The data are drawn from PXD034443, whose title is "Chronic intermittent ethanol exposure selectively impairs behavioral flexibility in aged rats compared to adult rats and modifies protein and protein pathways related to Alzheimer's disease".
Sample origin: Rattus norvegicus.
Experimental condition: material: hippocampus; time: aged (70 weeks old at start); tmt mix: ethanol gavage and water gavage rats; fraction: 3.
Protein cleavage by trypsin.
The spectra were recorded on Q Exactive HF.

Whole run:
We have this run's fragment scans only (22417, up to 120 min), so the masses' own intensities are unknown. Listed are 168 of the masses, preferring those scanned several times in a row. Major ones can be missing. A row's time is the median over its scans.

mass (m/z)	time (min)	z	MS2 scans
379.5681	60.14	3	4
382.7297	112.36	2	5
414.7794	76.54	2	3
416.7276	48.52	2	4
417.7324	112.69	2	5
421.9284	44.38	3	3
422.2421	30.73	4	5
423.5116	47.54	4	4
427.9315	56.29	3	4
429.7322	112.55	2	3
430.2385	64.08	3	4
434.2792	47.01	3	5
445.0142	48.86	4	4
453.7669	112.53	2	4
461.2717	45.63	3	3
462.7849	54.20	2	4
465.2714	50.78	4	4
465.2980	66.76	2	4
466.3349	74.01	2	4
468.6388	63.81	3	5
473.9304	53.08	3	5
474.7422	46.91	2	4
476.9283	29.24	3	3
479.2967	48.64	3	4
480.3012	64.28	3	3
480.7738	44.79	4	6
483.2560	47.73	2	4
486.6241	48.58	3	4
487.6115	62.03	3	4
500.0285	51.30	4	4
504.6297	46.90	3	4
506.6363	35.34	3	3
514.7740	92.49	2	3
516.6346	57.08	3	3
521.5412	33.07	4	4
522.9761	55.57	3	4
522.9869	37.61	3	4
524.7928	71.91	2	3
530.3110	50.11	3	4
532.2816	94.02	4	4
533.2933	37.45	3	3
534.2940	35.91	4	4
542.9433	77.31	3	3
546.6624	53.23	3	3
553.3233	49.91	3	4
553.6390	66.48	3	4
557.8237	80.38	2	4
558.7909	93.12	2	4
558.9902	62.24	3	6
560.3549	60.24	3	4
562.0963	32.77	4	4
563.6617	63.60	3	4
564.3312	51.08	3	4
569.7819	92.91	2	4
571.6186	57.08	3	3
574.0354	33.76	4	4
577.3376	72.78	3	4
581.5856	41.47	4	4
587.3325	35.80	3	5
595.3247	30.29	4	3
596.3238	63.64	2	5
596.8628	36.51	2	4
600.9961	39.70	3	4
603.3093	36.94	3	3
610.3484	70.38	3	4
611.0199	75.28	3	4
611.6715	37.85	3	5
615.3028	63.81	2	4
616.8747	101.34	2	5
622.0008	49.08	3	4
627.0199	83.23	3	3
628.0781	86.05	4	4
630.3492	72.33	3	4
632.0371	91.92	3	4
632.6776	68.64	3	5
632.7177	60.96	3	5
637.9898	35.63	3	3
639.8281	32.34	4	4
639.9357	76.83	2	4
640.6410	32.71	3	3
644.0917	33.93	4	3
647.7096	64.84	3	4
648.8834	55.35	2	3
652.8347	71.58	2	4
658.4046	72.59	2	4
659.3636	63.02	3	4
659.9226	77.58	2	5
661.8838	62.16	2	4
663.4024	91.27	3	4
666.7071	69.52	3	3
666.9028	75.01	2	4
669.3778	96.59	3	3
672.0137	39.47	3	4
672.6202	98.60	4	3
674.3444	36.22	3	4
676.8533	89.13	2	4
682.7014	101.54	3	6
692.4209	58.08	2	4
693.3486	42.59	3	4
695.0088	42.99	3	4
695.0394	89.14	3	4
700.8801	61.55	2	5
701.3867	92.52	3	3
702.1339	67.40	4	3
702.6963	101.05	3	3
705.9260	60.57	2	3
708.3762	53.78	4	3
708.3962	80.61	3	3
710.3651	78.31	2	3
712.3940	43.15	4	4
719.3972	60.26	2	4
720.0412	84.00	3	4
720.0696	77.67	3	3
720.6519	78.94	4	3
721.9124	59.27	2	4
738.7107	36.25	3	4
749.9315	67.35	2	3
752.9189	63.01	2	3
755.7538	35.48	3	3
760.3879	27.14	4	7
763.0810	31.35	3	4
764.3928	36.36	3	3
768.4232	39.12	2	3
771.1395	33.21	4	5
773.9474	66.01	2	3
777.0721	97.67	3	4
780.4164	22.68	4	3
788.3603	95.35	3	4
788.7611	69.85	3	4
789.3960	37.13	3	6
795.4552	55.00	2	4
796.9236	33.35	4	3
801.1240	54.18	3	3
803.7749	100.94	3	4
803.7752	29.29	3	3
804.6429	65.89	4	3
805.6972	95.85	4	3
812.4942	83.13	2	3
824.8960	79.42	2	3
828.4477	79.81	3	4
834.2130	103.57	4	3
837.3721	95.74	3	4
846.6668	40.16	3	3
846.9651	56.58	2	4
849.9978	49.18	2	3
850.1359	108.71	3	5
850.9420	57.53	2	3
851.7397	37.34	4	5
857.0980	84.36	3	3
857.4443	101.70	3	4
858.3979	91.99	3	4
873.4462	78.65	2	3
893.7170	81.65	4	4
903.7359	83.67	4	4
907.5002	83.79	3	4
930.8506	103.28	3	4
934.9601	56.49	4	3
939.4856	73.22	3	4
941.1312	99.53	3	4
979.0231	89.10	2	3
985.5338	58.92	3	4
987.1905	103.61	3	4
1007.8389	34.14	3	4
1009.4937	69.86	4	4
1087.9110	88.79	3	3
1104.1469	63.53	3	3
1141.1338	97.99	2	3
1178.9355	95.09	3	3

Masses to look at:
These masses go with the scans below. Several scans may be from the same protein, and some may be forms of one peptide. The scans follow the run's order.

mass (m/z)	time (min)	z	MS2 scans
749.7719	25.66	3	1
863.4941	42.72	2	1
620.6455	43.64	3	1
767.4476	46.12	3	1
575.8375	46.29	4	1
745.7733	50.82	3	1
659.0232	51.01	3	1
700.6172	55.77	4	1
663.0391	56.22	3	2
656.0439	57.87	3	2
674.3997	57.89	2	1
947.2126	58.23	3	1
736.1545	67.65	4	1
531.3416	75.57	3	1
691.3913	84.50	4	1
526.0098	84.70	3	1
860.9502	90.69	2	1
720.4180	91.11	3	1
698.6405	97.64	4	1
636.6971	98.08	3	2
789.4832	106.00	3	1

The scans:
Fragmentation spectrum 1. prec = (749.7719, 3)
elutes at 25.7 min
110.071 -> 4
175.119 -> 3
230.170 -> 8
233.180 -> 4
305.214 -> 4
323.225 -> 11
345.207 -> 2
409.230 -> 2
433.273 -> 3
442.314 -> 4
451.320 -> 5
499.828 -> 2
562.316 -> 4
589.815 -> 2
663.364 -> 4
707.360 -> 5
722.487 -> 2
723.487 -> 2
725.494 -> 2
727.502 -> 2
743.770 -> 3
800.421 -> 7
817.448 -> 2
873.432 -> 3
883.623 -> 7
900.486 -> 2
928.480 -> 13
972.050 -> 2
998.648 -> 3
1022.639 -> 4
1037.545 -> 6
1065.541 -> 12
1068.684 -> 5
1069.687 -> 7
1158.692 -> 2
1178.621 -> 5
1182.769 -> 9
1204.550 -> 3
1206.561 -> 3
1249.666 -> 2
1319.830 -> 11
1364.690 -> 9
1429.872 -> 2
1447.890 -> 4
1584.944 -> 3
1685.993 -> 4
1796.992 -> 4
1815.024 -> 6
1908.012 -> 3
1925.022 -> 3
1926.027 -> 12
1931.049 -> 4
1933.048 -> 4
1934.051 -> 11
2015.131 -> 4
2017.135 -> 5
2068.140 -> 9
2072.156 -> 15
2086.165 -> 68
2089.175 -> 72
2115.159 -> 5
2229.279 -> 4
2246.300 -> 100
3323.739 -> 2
Annotated peaks:
928.480	b5
1065.541	b6
1319.830	y6
1364.690	b9
1182.769	y5
1069.687	y4
883.623	y2
800.421	b4
1815.024	y10
1037.545	a6
1178.621	b7
451.320	y1
663.364	b3
442.314	y2²⁺
110.071	H immonium
562.316	b2
305.214	intact tag
1685.993	y9
1447.890	y7
1796.992	b10
998.648	y3
433.273	b1
1584.944	y8
743.770	p-H2O³⁺
1429.872	y7-H2O
900.486	a5
589.815	b7²⁺
499.828	y3²⁺
1249.666	b8
Candidates:
1. (tmtpro)-QETHQHLADK(tmtpro)K(tmtpro) (confident)
From: Small ribosomal subunit protein uS5m (Mrps5, D3ZYT2)

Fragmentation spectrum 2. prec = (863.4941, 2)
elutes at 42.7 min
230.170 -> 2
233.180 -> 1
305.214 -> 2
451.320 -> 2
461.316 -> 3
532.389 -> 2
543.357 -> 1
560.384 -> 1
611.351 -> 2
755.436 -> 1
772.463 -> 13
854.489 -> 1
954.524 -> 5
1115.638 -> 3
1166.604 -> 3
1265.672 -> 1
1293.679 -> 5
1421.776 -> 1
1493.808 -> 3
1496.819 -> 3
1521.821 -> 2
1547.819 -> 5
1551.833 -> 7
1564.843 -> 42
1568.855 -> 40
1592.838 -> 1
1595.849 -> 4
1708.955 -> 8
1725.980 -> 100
Annotated peaks:
1725.980	p
772.463	b4
954.524	y5
1166.604	y7
1115.638	b7
461.316	b1
611.351	y2
451.320	y1
532.389	a2
305.214	intact tag
1265.672	y8
560.384	b2
854.489	p-H2O²⁺
755.436	b4-NH3
543.357	b2-NH3
Candidates:
1. (tmtpro)-RVPDITEC(cam)K(tmtpro) (probable)
From: NADH dehydrogenase [ubiquinone] 1 beta subcomplex subunit 10 (Ndufb10, A6HCX0)

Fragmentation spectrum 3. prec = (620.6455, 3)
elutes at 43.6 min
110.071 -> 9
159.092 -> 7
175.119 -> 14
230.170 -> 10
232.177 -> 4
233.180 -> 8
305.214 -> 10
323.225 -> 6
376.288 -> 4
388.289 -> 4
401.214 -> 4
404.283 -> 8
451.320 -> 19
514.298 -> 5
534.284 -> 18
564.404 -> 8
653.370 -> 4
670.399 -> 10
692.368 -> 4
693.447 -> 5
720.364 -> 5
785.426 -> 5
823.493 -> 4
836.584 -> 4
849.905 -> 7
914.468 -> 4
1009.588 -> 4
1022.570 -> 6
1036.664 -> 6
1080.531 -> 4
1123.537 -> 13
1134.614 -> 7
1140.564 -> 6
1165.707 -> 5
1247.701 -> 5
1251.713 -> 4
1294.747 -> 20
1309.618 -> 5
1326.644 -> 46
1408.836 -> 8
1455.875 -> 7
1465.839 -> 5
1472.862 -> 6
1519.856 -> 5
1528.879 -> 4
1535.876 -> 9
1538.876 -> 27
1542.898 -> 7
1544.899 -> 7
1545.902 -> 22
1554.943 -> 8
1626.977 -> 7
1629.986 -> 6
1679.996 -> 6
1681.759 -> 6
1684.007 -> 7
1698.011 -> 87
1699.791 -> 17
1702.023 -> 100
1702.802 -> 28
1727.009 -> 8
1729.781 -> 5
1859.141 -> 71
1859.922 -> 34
Annotated peaks:
1326.644	y10
1859.922	p
534.284	b2
175.119	y1
1123.537	y9-NH3
305.214	intact tag
670.399	y5
159.092	W immonium
1140.564	y9
785.426	y6
514.298	y4
720.364	b3
1309.618	y10-NH3
914.468	y7
401.214	y3
692.368	a3
653.370	y5-NH3
Candidates:
1. (tmtpro)-NDWPEEDRLPER (confident)
From: UbiA prenyltransferase domain-containing protein 1 (Ubiad1, D3ZG27)
Another precursor seems to contribute: (tmtpro)-VK(tmtpro)AEEELK(tmtpro) [z=3] - y1 451.320, y2 564.404, y3 693.447, b2 836.584, y6 1022.570, b4 1036.664, b5 1165.707, b6 1294.747

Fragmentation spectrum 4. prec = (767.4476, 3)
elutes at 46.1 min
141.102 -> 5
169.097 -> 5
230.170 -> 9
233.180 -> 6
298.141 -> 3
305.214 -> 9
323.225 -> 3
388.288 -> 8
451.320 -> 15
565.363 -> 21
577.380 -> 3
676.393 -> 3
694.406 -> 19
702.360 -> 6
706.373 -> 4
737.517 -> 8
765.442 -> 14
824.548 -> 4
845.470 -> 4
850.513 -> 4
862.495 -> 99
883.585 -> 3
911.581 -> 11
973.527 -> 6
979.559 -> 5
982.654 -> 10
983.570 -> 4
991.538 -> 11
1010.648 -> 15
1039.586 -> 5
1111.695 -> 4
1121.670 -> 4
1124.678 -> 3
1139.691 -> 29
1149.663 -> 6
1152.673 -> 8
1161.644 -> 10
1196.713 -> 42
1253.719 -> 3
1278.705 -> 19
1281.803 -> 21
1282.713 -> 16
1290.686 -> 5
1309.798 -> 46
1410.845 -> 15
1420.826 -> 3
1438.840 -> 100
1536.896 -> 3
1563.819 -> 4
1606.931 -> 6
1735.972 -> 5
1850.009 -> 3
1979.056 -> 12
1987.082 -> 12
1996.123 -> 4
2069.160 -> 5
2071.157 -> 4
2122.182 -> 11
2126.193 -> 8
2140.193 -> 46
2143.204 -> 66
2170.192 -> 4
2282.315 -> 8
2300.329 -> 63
Annotated peaks:
1438.840	b8
862.495	y5
2300.329	p
1309.798	b7
1196.713	b6
1139.691	b5
1281.803	a7
565.363	y2
694.406	y3
1010.648	b4
1410.845	a8
451.320	y1
765.442	y4
991.538	y6
911.581	b3
1161.644	y8
982.654	a4
305.214	intact tag
737.517	b1
1606.931	b10
973.527	y6-H2O
1290.686	y9
1735.972	b11
169.097	internal PA
141.102	internal PA-CO
1111.695	a5
1563.819	y12
845.470	y5-NH3
824.548	b2
1420.826	b8-H2O
298.141	internal EPA
1850.009	b12
676.393	y3-H2O
883.585	a3
Candidates:
1. (tmtpro)-K(tmtpro)SSVEGLEPAENK(tmtpro) (confident)
From: Signal recognition particle 14 kDa protein (Srp14, A0A8I5Y6U5)

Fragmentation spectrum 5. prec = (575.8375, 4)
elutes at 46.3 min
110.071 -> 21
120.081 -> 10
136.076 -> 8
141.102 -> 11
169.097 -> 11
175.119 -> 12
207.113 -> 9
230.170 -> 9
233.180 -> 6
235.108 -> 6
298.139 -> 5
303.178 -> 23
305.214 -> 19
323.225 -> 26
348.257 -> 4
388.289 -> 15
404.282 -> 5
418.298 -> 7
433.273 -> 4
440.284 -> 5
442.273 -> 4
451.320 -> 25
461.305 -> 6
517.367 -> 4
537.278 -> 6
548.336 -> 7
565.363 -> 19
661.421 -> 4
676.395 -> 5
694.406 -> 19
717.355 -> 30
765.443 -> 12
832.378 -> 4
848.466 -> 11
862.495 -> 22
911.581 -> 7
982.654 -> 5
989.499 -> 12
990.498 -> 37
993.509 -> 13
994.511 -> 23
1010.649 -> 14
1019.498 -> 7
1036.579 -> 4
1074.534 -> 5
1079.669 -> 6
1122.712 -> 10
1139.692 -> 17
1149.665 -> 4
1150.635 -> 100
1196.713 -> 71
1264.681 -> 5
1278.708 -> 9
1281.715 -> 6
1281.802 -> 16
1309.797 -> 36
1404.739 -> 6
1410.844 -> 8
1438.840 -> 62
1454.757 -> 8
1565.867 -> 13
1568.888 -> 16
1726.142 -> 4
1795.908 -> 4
The same neutral mass as scan 4, in a different charge state and at about the same time. The peaks in common include that scan's b6, b7, b8, y1, y2, y3, y4 and y5.
Annotated peaks:
1196.713	b6
1438.840	b8
1309.797	b7
451.320	y1
862.495	y5
565.363	y2
305.214	intact tag
694.406	y3
1139.692	b5
1281.802	a7
1010.649	b4
765.443	y4
1410.844	a8
548.336	y2-NH3
911.581	b3
982.654	a4
298.139	internal EPA
676.395	y3-H2O
Candidates:
1. (tmtpro)-K(tmtpro)SSVEGLEPAENK(tmtpro) (confident)
From: Signal recognition particle 14 kDa protein (Srp14, A0A8I5Y6U5)

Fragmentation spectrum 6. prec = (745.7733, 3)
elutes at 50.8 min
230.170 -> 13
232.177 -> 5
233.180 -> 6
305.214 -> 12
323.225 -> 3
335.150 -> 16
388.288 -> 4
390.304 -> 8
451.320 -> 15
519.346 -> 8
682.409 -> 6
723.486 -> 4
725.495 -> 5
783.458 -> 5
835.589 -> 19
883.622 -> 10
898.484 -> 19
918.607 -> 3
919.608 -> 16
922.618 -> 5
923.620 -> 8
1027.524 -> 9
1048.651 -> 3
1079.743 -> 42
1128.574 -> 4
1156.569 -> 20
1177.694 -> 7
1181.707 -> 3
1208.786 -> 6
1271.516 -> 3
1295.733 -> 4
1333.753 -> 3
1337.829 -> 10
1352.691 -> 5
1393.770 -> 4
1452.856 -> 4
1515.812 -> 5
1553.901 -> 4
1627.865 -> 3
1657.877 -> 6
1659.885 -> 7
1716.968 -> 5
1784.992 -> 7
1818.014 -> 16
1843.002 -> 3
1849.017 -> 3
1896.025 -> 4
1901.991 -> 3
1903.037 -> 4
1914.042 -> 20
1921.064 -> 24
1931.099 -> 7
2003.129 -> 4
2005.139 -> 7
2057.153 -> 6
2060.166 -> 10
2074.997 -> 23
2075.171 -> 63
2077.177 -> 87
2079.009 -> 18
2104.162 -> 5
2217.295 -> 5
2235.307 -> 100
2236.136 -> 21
Annotated peaks:
2235.307	p
1079.743	y4
1156.569	b7
898.484	b5
1818.014	y10
451.320	y1
305.214	intact tag
883.622	y2
1337.829	y6
1027.524	b6
519.346	b2
390.304	a1
1784.992	b10
682.409	b3
1208.786	y5
1716.968	y9
783.458	b4
1352.691	b9
1452.856	y7
1553.901	y8
1128.574	a7
Candidates:
1. (tmtpro)-ITYTDEEPVK(tmtpro)K(tmtpro) (confident)
From: Heterogeneous nuclear ribonucleoprotein D-like (Hnrnpdl, Q3SWU3)

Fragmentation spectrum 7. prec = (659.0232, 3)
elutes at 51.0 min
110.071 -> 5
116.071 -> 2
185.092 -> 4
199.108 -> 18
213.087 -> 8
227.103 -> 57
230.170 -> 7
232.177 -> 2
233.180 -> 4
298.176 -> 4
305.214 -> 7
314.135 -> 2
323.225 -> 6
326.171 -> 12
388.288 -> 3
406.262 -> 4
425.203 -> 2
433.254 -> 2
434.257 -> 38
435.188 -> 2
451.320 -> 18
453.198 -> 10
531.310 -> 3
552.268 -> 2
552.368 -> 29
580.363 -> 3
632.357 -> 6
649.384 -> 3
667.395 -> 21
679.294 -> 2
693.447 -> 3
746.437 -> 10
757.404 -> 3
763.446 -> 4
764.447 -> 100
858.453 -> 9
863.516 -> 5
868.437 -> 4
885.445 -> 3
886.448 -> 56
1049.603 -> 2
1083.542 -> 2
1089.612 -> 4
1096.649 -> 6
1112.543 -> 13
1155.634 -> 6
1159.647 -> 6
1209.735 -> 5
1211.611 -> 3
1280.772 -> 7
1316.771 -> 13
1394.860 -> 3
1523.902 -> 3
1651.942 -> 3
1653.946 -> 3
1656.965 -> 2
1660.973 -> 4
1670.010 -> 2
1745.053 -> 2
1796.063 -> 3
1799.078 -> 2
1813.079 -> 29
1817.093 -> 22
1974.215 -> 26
Annotated peaks:
764.447	y4
227.103	internal PE
886.448	b5
434.257	b1
552.368	y2
667.395	y3
199.108	internal PE-CO
451.320	y1
1112.543	b7
326.171	internal PEV
453.198	internal PEPE
746.437	y4-H2O
858.453	a5
213.087	internal PD
305.214	intact tag
632.357	a3
863.516	y5
185.092	internal PD-CO
868.437	b5-H2O
1089.612	y7
406.262	a1
1211.611	b8
649.384	y3-H2O
531.310	b2
757.404	b4
314.135	internal PDT
679.294	internal PEPEPE
552.268	internal PEPEV
Candidates:
1. (tmtpro)-EPEPEPEVPDTK(tmtpro) (confident)
From: Small ribosomal subunit protein uS5m (Mrps5, D3ZYT2)

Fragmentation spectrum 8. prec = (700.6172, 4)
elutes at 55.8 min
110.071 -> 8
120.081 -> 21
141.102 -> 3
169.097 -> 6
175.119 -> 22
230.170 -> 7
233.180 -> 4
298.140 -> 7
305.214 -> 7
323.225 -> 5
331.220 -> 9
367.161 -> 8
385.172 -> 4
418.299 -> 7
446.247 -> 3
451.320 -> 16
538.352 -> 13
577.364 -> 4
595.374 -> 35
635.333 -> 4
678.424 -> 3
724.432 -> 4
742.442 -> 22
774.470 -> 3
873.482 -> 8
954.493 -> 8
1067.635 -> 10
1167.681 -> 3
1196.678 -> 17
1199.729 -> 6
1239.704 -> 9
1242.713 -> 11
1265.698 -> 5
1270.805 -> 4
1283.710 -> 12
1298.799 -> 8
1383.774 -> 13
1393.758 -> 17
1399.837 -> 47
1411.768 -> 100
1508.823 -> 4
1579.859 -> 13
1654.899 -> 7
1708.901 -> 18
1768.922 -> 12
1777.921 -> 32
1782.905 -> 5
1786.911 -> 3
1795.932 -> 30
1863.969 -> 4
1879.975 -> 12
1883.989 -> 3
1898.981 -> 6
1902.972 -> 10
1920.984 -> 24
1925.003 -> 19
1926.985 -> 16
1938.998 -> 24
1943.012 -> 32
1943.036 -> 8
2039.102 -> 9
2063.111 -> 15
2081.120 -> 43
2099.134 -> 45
Annotated peaks:
1411.768	b7
595.374	y3
1777.921	b11-H2O
1795.932	b11
742.442	y4
120.081	F immonium
1708.901	b10
1393.758	b7-H2O
1196.678	b5
1926.985	b12
451.320	y1
538.352	y2
1383.774	a7
1579.859	b9
1283.710	b6
1067.635	b4
873.482	y5
298.140	internal PAE
305.214	intact tag
1898.981	a12
169.097	internal PA
1265.698	b6-H2O
385.172	internal PAES
635.333	b3
577.364	y3-H2O
1508.823	b8
724.432	y4-H2O
141.102	internal PA-CO
Candidates:
1. (tmtpro)-QSDK(tmtpro)ESQPAESMMFGSK(tmtpro) (confident)
From: Uncharacterized protein (Spata33, A6IZW5)

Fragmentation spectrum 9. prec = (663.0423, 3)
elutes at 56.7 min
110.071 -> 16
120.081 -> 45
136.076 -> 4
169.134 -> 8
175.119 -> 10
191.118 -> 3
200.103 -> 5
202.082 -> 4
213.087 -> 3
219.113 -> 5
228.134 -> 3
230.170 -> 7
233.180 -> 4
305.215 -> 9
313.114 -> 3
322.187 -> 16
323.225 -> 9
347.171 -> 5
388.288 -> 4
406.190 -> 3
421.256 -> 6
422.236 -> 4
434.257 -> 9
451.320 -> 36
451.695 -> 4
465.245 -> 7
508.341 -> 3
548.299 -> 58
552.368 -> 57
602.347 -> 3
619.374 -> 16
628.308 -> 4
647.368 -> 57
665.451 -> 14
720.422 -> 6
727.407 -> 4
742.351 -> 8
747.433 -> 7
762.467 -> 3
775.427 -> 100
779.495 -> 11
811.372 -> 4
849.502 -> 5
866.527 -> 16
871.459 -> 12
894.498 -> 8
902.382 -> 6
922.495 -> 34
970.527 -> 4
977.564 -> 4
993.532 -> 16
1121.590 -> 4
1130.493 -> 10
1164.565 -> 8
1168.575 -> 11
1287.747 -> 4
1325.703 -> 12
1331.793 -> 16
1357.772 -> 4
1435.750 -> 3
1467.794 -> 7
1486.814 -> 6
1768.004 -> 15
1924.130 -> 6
Annotated peaks:
775.427	b4
548.299	b2
647.368	b3
552.368	y2
120.081	F immonium
451.320	y1
922.495	b5
993.532	b6
619.374	a3
866.527	y5
665.451	y3
779.495	y4
305.215	intact tag
434.257	b1
894.498	a5
747.433	a4
849.502	y5-NH3
347.171	internal QFA
200.103	internal AQ
219.113	internal FA
202.082	internal SN
977.564	y6-NH3
1121.590	b7
191.118	internal FA-CO
228.134	internal VQ
762.467	y4-NH3
1435.750	b10
Candidates:
1. (tmtpro)-ENVQFAQSNLTK(tmtpro) (confident)
From: Potassium voltage-gated channel subfamily Q member 5 (Kcnq5, F1LY25)

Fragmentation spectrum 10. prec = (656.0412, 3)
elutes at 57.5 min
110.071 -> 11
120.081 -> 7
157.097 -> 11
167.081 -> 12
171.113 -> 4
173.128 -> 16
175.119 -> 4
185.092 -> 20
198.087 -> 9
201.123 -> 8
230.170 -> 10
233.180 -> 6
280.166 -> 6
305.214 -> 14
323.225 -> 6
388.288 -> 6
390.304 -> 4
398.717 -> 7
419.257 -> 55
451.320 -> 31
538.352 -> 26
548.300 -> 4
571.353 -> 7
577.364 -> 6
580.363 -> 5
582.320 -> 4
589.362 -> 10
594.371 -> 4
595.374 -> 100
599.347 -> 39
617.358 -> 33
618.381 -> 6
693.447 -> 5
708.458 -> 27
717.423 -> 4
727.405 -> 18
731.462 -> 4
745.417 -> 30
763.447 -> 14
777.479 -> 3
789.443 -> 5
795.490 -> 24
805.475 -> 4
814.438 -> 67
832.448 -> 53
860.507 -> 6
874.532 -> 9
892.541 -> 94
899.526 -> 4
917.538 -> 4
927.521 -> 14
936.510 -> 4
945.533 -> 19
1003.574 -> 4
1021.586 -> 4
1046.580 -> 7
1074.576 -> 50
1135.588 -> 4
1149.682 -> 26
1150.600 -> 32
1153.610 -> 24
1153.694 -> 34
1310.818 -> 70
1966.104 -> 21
Annotated peaks:
595.374	y3
892.541	y6
814.438	b5-H2O
419.257	b1
832.448	b5
1074.576	b7
599.347	b3-H2O
617.358	b3
451.320	y1
745.417	b4
708.458	y4
538.352	y2
1153.610	b8-H2O
795.490	y5
1966.104	p
185.092	internal PS
945.533	b6
727.405	b4-H2O
173.128	internal SL-CO
927.521	b6-H2O
305.214	intact tag
167.081	internal PS-H2O
157.097	internal PS-CO
589.362	a3
874.532	y6-H2O
201.123	internal SL
1046.580	a7
577.364	y3-H2O
1003.574	y7-H2O
917.538	a6
1021.586	y7
717.423	a4
171.113	internal IG
777.479	y5-H2O
Candidates:
1. (tmtpro)-NPTQSLEPSIGSK(tmtpro) (confident)
From: Family with sequence similarity 171, member B (Fam171b, D3ZTG3)

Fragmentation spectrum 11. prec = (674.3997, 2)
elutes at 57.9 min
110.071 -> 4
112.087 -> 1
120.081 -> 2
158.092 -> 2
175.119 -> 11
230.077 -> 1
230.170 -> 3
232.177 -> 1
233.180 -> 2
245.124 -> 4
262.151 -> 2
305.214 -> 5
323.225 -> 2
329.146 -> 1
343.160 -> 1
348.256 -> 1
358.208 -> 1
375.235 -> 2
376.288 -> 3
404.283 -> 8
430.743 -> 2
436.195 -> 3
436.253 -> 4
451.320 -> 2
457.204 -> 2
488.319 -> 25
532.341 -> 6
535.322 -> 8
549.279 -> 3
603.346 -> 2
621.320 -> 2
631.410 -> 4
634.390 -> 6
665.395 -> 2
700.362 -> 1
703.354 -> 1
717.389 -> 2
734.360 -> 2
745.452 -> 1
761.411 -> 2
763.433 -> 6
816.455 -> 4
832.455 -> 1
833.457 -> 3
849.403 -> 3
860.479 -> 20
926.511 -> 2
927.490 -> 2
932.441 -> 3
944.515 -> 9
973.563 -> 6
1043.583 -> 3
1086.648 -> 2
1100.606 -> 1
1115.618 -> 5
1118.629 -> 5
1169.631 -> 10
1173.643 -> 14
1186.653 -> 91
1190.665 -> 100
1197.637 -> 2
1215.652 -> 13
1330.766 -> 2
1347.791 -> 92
Annotated peaks:
1347.791	p
488.319	y4
860.479	b5
175.119	y1
944.515	y8
404.283	b1
973.563	b6
532.341	b2
305.214	intact tag
816.455	y7
245.124	y2-NH3
631.410	b3
376.288	a1
717.389	y6
665.395	p-H2O²⁺
927.490	y8-NH3
1086.648	b7
158.092	y1-NH3
375.235	y3
457.204	internal QVND
603.346	y5
262.151	y2
926.511	y8-H2O
745.452	b4
112.087	R-NH3 immonium
358.208	y3-NH3
700.362	y6-NH3
329.146	internal VND
343.160	internal NDI
Candidates:
1. (tmtpro)-VQVNDIISR (confident)
From: Family with sequence similarity 171, member B (Fam171b, D3ZTG3)

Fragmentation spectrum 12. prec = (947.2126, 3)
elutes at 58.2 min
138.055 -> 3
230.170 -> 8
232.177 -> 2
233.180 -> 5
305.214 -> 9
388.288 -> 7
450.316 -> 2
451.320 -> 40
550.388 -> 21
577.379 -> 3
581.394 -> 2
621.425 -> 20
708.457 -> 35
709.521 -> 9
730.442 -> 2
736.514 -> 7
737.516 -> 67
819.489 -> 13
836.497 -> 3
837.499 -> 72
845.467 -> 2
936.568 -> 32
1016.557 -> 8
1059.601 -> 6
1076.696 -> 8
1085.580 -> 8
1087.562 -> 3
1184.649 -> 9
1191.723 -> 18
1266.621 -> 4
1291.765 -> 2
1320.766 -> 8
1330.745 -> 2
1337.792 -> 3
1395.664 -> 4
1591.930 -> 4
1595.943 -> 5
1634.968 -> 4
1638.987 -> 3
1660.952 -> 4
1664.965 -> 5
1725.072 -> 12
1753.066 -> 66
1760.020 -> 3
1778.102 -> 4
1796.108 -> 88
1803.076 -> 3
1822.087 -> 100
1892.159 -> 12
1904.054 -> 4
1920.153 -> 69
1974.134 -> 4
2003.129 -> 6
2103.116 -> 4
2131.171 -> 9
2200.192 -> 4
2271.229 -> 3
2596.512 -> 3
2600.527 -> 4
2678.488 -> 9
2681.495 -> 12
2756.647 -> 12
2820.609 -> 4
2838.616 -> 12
Annotated peaks:
837.499	y5
737.516	b1
1753.066	b7
451.320	y1
708.457	y4
936.568	y6
550.388	y2
621.425	y3
1191.723	b5
819.489	y5-H2O
1725.072	a7
305.214	intact tag
709.521	a1
1076.696	b4
1016.557	internal PLEDEK(tmtpro)
1320.766	b6
2003.129	b9
2103.116	y13
1904.054	b8
1087.562	y7
Candidates:
1. (tmtpro)-K(tmtpro)PLEDEK(tmtpro)C(triox)VESAVK(tmtpro) (probable)
From: Glutathione S-transferase alpha-3 (Gsta3, P04904)

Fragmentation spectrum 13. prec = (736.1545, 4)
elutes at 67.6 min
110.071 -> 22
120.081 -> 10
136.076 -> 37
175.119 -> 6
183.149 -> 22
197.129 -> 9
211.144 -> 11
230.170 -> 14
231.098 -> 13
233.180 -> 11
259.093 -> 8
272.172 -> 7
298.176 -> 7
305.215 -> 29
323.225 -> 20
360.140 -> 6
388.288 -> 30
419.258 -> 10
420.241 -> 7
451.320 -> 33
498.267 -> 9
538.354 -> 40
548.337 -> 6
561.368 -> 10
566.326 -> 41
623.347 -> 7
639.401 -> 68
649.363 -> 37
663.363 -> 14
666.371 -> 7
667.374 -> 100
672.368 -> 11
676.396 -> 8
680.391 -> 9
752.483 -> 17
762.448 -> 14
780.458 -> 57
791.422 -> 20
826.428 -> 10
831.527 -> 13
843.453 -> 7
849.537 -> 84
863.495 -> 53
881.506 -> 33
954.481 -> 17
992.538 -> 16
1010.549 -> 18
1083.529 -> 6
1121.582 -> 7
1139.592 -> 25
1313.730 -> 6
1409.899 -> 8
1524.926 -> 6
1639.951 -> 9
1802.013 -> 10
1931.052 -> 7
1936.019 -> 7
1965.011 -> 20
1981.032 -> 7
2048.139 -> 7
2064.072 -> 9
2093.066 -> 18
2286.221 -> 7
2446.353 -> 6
Annotated peaks:
667.374	b4
849.537	y5
639.401	y3
780.458	b5
863.495	b6-H2O
566.326	b3
538.354	y2
649.363	b4-H2O
136.076	Y immonium
451.320	y1
881.506	b6
305.215	intact tag
1139.592	b8
183.149	internal PL-CO
791.422	internal DDK(tmtpro)Q
1965.011	b12
1010.549	b7
2093.066	b13
752.483	y4
992.538	b7-H2O
663.363	internal DDK(tmtpro)
762.448	b5-H2O
231.098	internal TE
831.527	y5-H2O
211.144	internal PL
120.081	F immonium
419.258	b2
561.368	internal K(tmtpro)Q
826.428	internal YDDK(tmtpro)
1639.951	y9
676.396	internal DK(tmtpro)Q
1409.899	y7
259.093	internal EE
1121.582	b8-H2O
360.140	internal TEE
1524.926	y8
548.337	internal DK(tmtpro)
Candidates:
1. (tmtpro)-GGFTLTEEYDDK(tmtpro)QPLTSK(tmtpro) (confident)
From: a variant or close relative of Sodium/calcium exchanger 1 (Slc8a1, Q01728)

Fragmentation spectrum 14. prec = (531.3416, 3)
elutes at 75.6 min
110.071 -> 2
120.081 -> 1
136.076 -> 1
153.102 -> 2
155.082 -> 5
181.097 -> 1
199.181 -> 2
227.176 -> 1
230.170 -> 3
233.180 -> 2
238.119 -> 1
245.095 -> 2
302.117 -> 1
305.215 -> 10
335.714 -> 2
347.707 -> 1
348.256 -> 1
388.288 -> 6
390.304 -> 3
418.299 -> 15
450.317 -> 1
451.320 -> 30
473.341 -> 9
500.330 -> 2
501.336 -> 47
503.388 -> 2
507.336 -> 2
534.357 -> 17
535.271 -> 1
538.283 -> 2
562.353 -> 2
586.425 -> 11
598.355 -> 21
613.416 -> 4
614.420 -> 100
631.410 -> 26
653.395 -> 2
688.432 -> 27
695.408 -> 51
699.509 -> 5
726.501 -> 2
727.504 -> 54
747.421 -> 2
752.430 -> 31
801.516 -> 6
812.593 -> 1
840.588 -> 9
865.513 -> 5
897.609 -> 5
Annotated peaks:
614.420	b3
727.504	b4
695.408	y3
501.336	b2
752.430	y4
451.320	y1
688.432	y4-CH4SO
631.410	y3-CH4SO
598.355	y2
534.357	y2-CH4SO
586.425	a3
305.215	intact tag
840.588	b5
473.341	a2
801.516	y5-CH4SO
897.609	b6
865.513	y5
155.082	internal GP
699.509	a4
245.095	internal PM(ox)
199.181	internal II-CO
812.593	a5
302.117	internal GPM(ox)
227.176	internal II
Candidates:
1. (tmtpro)-PVIILGPM(ox)K(tmtpro) (confident)
From: Disks large homolog 2 (Dlg2, Q63622) (or a close relative)

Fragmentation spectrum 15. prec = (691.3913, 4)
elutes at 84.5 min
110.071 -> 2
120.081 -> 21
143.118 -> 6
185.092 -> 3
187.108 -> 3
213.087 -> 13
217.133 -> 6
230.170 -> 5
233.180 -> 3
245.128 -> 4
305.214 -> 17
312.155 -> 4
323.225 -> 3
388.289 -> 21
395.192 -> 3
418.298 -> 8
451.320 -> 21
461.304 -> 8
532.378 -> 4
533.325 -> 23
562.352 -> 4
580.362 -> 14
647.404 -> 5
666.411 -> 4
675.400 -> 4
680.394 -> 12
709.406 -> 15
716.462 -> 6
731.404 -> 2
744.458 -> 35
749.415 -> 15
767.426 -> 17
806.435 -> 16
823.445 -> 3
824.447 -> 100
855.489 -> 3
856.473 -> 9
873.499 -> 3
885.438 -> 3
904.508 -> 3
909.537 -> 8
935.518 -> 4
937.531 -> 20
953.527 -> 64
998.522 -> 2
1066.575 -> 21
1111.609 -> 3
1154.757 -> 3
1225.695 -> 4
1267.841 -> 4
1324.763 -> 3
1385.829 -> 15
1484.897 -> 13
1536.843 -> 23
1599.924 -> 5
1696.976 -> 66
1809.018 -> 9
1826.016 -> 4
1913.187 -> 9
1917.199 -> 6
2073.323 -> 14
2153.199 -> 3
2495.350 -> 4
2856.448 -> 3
Annotated peaks:
824.447	b5
1696.976	y9
953.527	y5
744.458	internal PDVK(tmtpro)
533.325	b2
451.320	y1
1066.575	b7
120.081	F immonium
937.531	b6
767.426	b4
305.214	intact tag
806.435	b5-H2O
749.415	b4-H2O
709.406	y3
1385.829	y6
580.362	y2
213.087	internal PD
1484.897	y7
680.394	b3
856.473	y4
418.298	b1
909.537	a6
217.133	internal PF-CO
1599.924	y8
647.404	internal DVK(tmtpro)
1826.016	y10
312.155	internal PDV
935.518	y5-H2O
245.128	internal PF
532.378	internal VK(tmtpro)
562.352	y2-H2O
904.508	y10-H2O²⁺
185.092	internal PD-CO
Candidates:
1. (tmtpro)-LDFSGIEPDVK(tmtpro)PFEEK(tmtpro) (confident)
From: Dedicator of cytokinesis 11 (Dock11, A0A0G2JV16)

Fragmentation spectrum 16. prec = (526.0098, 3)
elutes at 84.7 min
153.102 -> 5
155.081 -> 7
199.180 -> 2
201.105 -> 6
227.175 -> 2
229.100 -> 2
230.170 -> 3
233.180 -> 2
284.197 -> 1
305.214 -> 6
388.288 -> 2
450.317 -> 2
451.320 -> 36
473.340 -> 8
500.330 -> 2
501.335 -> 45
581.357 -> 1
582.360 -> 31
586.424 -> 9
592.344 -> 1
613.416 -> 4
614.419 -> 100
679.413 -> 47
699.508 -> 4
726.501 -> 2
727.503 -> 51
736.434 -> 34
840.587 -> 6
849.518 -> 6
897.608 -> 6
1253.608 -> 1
Against scan 14, this peptide measures about 16.00 Da lighter. Shared peaks include that scan's b2, b3, b4, b5, b6 and y1. Moved by the same mass: scan 14's y2 to 582.360, y3 to 679.413, y4 to 736.434, y5 to 849.518.
Annotated peaks:
614.419	b3
727.503	b4
679.413	y3
501.335	b2
451.320	y1
736.434	y4
582.360	y2
586.424	a3
473.340	a2
155.081	internal GP
201.105	internal PM-CO
849.518	y5
305.214	intact tag
897.608	b6
840.587	b5
699.508	a4
199.180	internal II-CO
229.100	internal PM
227.175	internal II
284.197	internal ILG
Candidates:
1. (tmtpro)-PVIILGPMK(tmtpro) (confident)
From: Disks large homolog 2 (Dlg2, Q63622) (or a close relative)

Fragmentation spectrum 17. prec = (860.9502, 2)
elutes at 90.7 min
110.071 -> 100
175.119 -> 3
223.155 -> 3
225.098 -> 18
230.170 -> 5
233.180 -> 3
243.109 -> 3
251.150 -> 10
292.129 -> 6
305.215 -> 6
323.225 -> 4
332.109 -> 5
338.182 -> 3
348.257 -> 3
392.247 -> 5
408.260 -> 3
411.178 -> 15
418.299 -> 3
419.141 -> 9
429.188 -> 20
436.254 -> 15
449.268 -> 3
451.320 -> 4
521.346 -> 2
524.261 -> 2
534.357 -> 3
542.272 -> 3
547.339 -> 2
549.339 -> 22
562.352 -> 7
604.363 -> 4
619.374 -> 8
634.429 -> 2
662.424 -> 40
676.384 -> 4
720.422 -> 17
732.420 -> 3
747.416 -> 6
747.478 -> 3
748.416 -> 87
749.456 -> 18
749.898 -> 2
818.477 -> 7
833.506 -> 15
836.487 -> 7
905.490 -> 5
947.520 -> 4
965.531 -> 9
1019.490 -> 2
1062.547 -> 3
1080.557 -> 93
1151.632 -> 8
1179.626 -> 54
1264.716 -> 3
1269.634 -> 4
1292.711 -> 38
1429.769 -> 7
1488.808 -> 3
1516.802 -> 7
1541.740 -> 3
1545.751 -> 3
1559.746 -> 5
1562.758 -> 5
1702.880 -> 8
Annotated peaks:
110.071	H immonium
1080.557	b7
1179.626	b8
662.424	b3
1292.711	b9
549.339	b2
429.188	y3
225.098	internal HS
749.456	b4
436.254	b1
411.178	y3-H2O
251.150	internal LH
419.141	internal SSED
965.531	b6
1151.632	a8
818.477	b5-H2O
1516.802	b11
836.487	b5
1429.769	b10
305.215	intact tag
292.129	y2
332.109	internal SED
947.520	b6-H2O
1062.547	b7-H2O
223.155	internal LH-CO
1264.716	a9
338.182	internal LHS
1488.808	a11
542.272	y4
408.260	a1
749.898	b11-H2O²⁺
634.429	a3
521.346	a2
524.261	y4-H2O
Candidates:
1. (tmtpro)-MLISSEDVLHSW (confident)
From: Cytochrome c oxidase subunit 2 (Mt-co2, P00406)

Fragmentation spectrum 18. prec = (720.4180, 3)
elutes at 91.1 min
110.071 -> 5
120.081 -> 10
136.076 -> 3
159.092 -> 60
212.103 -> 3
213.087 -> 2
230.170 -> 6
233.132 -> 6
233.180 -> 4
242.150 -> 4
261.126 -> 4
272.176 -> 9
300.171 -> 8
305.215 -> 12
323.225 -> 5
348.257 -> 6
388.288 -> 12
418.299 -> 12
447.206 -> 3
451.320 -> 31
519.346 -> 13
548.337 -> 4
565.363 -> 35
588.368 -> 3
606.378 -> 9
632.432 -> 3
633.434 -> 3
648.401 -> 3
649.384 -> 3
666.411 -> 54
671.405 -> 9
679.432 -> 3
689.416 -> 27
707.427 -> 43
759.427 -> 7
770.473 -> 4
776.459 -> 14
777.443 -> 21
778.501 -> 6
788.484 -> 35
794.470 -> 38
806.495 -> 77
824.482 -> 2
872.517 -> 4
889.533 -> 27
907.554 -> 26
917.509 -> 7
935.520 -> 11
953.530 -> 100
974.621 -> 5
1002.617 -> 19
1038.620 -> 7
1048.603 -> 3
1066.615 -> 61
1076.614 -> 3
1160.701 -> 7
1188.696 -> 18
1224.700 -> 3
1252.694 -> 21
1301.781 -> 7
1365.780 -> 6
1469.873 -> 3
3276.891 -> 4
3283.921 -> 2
Annotated peaks:
953.530	b6
806.495	b5
1066.615	b7
159.092	W immonium
666.411	y3
707.427	b4
794.470	y4
788.484	b5-H2O
565.363	y2
451.320	y1
889.533	b6-CH4SO
689.416	b4-H2O
907.554	y5
777.443	y10²⁺
1252.694	b8
1002.617	b7-CH4SO
1188.696	y7-H2O
776.459	y4-H2O
519.346	b2
305.215	intact tag
418.299	b1
935.520	b6-H2O
272.176	internal LW-CO
606.378	b3
300.171	internal LW
1038.620	a7
1301.781	b9-CH4SO
233.132	internal M(ox)L-CO
1365.780	b9
778.501	a5
548.337	y2-NH3
261.126	internal M(ox)L
242.150	internal LQ
649.384	y3-NH3
1224.700	a8
447.206	internal M(ox)LW
588.368	b3-H2O
679.432	a4
648.401	y3-H2O
1076.614	y6-NH3
1048.603	b7-H2O
Candidates:
1. (tmtpro)-LTSTVM(ox)LWLQTNK(tmtpro) (confident)
From: F-actin-capping protein subunit beta (Capzb, Q5XI32)

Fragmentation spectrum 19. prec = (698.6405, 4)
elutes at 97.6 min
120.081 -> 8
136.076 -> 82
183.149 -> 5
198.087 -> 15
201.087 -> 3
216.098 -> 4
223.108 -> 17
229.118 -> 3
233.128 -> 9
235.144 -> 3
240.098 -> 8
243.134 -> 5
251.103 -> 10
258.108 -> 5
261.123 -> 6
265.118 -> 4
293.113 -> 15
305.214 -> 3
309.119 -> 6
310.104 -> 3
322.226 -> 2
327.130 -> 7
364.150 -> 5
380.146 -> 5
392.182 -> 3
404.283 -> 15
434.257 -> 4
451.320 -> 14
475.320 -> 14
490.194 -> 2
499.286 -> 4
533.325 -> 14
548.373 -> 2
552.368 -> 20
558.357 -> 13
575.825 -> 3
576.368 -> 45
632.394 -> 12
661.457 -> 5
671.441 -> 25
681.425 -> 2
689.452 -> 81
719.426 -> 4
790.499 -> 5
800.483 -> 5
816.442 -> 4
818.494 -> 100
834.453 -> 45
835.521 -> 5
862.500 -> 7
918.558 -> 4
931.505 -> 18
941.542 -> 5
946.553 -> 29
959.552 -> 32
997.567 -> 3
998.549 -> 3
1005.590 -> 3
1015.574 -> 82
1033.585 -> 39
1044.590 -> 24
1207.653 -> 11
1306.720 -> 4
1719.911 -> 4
Annotated peaks:
136.076	Y immonium
834.453	b5
959.552	y5
1044.590	b7
552.368	y2
931.505	b6
451.320	y1
533.325	b2
632.394	b3
1207.653	b8
120.081	F immonium
862.500	y4
941.542	y5-H2O
1306.720	b9
719.426	b4
816.442	b5-H2O
434.257	b1
1719.911	b13
392.182	internal YVE
305.214	intact tag
681.425	y3-H2O
Candidates:
1. (tmtpro)-EVVSDPIYVEVQGLPYFTK(tmtpro) (confident)
From: Tyrosine-protein kinase Mer (Mertk, P57097)

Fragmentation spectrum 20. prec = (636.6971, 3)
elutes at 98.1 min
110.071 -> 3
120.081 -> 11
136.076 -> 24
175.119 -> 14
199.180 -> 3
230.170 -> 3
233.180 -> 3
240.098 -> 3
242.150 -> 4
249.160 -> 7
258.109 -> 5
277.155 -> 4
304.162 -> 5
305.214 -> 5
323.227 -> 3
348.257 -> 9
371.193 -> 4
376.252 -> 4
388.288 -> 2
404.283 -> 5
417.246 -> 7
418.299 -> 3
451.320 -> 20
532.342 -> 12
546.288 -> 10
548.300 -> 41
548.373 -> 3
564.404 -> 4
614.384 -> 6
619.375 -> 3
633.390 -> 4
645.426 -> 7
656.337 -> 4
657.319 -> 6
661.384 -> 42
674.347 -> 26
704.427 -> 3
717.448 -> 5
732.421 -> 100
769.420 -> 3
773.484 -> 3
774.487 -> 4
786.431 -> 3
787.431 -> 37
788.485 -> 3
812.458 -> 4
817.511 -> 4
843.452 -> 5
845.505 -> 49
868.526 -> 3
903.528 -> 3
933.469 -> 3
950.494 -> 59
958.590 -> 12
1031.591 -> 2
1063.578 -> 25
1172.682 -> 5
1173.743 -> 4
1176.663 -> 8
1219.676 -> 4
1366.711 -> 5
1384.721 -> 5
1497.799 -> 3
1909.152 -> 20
Annotated peaks:
732.421	b5
950.494	y7
845.505	b6
661.384	b4
548.300	b3
787.431	y6
674.347	y5
1063.578	y8
136.076	Y immonium
175.119	y1
958.590	b7
546.288	y4
348.257	a1
1176.663	y9
249.160	internal LY-CO
417.246	y3
657.319	y5-NH3
305.214	intact tag
258.109	internal QE
304.162	y2
371.193	internal LQE
242.150	internal LQ
656.337	y5-H2O
633.390	a4
277.155	internal LY
376.252	b1
817.511	a6
704.427	a5
933.469	y7-NH3
240.098	internal QE-H2O
769.420	y6-H2O
Candidates:
1. (tmtpro)-AGDIALLYLQEIER (confident)
From: Tetratricopeptide repeat protein 7B (Ttc7b, A0A8I6A7F1)

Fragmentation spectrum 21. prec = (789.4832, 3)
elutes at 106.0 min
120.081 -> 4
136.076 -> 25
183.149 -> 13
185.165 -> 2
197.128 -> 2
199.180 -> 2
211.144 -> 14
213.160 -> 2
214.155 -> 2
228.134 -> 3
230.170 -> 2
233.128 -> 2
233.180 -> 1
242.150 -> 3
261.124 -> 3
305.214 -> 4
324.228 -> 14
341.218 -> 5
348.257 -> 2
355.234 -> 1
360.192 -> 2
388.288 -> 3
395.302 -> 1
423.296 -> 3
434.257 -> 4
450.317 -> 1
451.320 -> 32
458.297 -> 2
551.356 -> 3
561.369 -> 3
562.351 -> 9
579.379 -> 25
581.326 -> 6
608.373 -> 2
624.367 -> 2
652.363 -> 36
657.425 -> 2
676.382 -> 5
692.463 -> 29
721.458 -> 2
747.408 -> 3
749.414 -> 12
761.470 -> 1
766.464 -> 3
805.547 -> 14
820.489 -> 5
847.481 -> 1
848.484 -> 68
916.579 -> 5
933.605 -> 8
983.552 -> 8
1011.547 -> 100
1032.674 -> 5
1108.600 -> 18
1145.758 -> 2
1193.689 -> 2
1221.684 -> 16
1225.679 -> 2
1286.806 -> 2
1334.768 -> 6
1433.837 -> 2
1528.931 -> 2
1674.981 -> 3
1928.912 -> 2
Annotated peaks:
1011.547	b6
848.484	b5
652.363	b3
451.320	y1
692.463	y3
136.076	Y immonium
579.379	y2
1108.600	b7
1221.684	b8
324.228	internal PIL
211.144	internal PI
805.547	y4
183.149	internal PI-CO
749.414	b4
562.351	y2-NH3
933.605	y5
983.552	a6
1334.768	b9
581.326	b2
916.579	y5-NH3
820.489	a5
1032.674	y6
341.218	internal LVQ
305.214	intact tag
434.257	b1
120.081	F immonium
551.356	internal PILVQ
423.296	internal PILV
228.134	internal VQ
261.124	internal YP
1674.981	b12
561.369	y2-H2O
242.150	internal QL
1193.689	a8
624.367	a3
1145.758	y7
197.128	internal PV
185.165	internal LV-CO
213.160	internal LV
214.155	internal QL-CO
360.192	internal PVY
233.128	internal YP-CO
1433.837	b10
355.234	internal QLL
Candidates:
1. (tmtpro)-EFAPVYPILVQLLQK(tmtpro) (confident)
From: Conserved oligomeric Golgi complex subunit 5 (rCG_61786, A6HB54)

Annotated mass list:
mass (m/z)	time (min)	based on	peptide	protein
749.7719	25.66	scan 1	(tmtpro)-QETHQHLADK(tmtpro)K(tmtpro)	Mrps5
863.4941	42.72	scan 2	(tmtpro)-RVPDITEC(cam)K(tmtpro)	Ndufb10
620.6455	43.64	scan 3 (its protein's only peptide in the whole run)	(tmtpro)-NDWPEEDRLPER	Ubiad1 (rests on one peptide)
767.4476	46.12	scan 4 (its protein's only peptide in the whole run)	(tmtpro)-K(tmtpro)SSVEGLEPAENK(tmtpro)	Srp14 (rests on one peptide)
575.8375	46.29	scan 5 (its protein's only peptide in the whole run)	(tmtpro)-K(tmtpro)SSVEGLEPAENK(tmtpro)	Srp14 (rests on one peptide)
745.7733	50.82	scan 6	(tmtpro)-ITYTDEEPVK(tmtpro)K(tmtpro)	Hnrnpdl
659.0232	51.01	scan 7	(tmtpro)-EPEPEPEVPDTK(tmtpro)	Mrps5
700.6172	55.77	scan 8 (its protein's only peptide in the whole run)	(tmtpro)-QSDK(tmtpro)ESQPAESMMFGSK(tmtpro)	Spata33 (rests on one peptide)
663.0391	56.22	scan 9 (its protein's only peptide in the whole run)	(tmtpro)-ENVQFAQSNLTK(tmtpro)	Kcnq5 (rests on one peptide)
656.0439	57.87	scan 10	(tmtpro)-NPTQSLEPSIGSK(tmtpro)	Fam171b
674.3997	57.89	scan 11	(tmtpro)-VQVNDIISR	Fam171b
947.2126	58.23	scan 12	(tmtpro)-K(tmtpro)PLEDEK(tmtpro)C(triox)VESAVK(tmtpro)	Gsta3
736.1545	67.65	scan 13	(tmtpro)-GGFTLTEEYDDK(tmtpro)QPLTSK(tmtpro)	a variant or close relative of Slc8a1
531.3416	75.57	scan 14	(tmtpro)-PVIILGPM(ox)K(tmtpro)	Dlg2 (or a close relative)
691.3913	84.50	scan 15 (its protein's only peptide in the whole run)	(tmtpro)-LDFSGIEPDVK(tmtpro)PFEEK(tmtpro)	Dock11 (rests on one peptide)
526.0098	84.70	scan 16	(tmtpro)-PVIILGPMK(tmtpro)	Dlg2 (or a close relative)
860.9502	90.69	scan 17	(tmtpro)-MLISSEDVLHSW	Mt-co2
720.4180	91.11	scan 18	(tmtpro)-LTSTVM(ox)LWLQTNK(tmtpro)	Capzb
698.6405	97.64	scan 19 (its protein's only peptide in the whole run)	(tmtpro)-EVVSDPIYVEVQGLPYFTK(tmtpro)	Mertk (rests on one peptide)
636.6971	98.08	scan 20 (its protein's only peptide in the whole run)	(tmtpro)-AGDIALLYLQEIER	Ttc7b (rests on one peptide)
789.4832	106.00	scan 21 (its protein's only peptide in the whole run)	(tmtpro)-EFAPVYPILVQLLQK(tmtpro)	Conserved oligomeric Golgi complex subunit 5 (A6HB54) (rests on one peptide)

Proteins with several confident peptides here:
- Scans 1 and 7: 2 peptides of Small ribosomal subunit protein uS5m (Mrps5, D3ZYT2). These scans cover residues 358-368 and 396-407 of its 432 residues.
- Scans 10 and 11: 2 peptides of Family with sequence similarity 171, member B (Fam171b, D3ZTG3). These scans cover residues 84-92 and 476-488 of its 823 residues.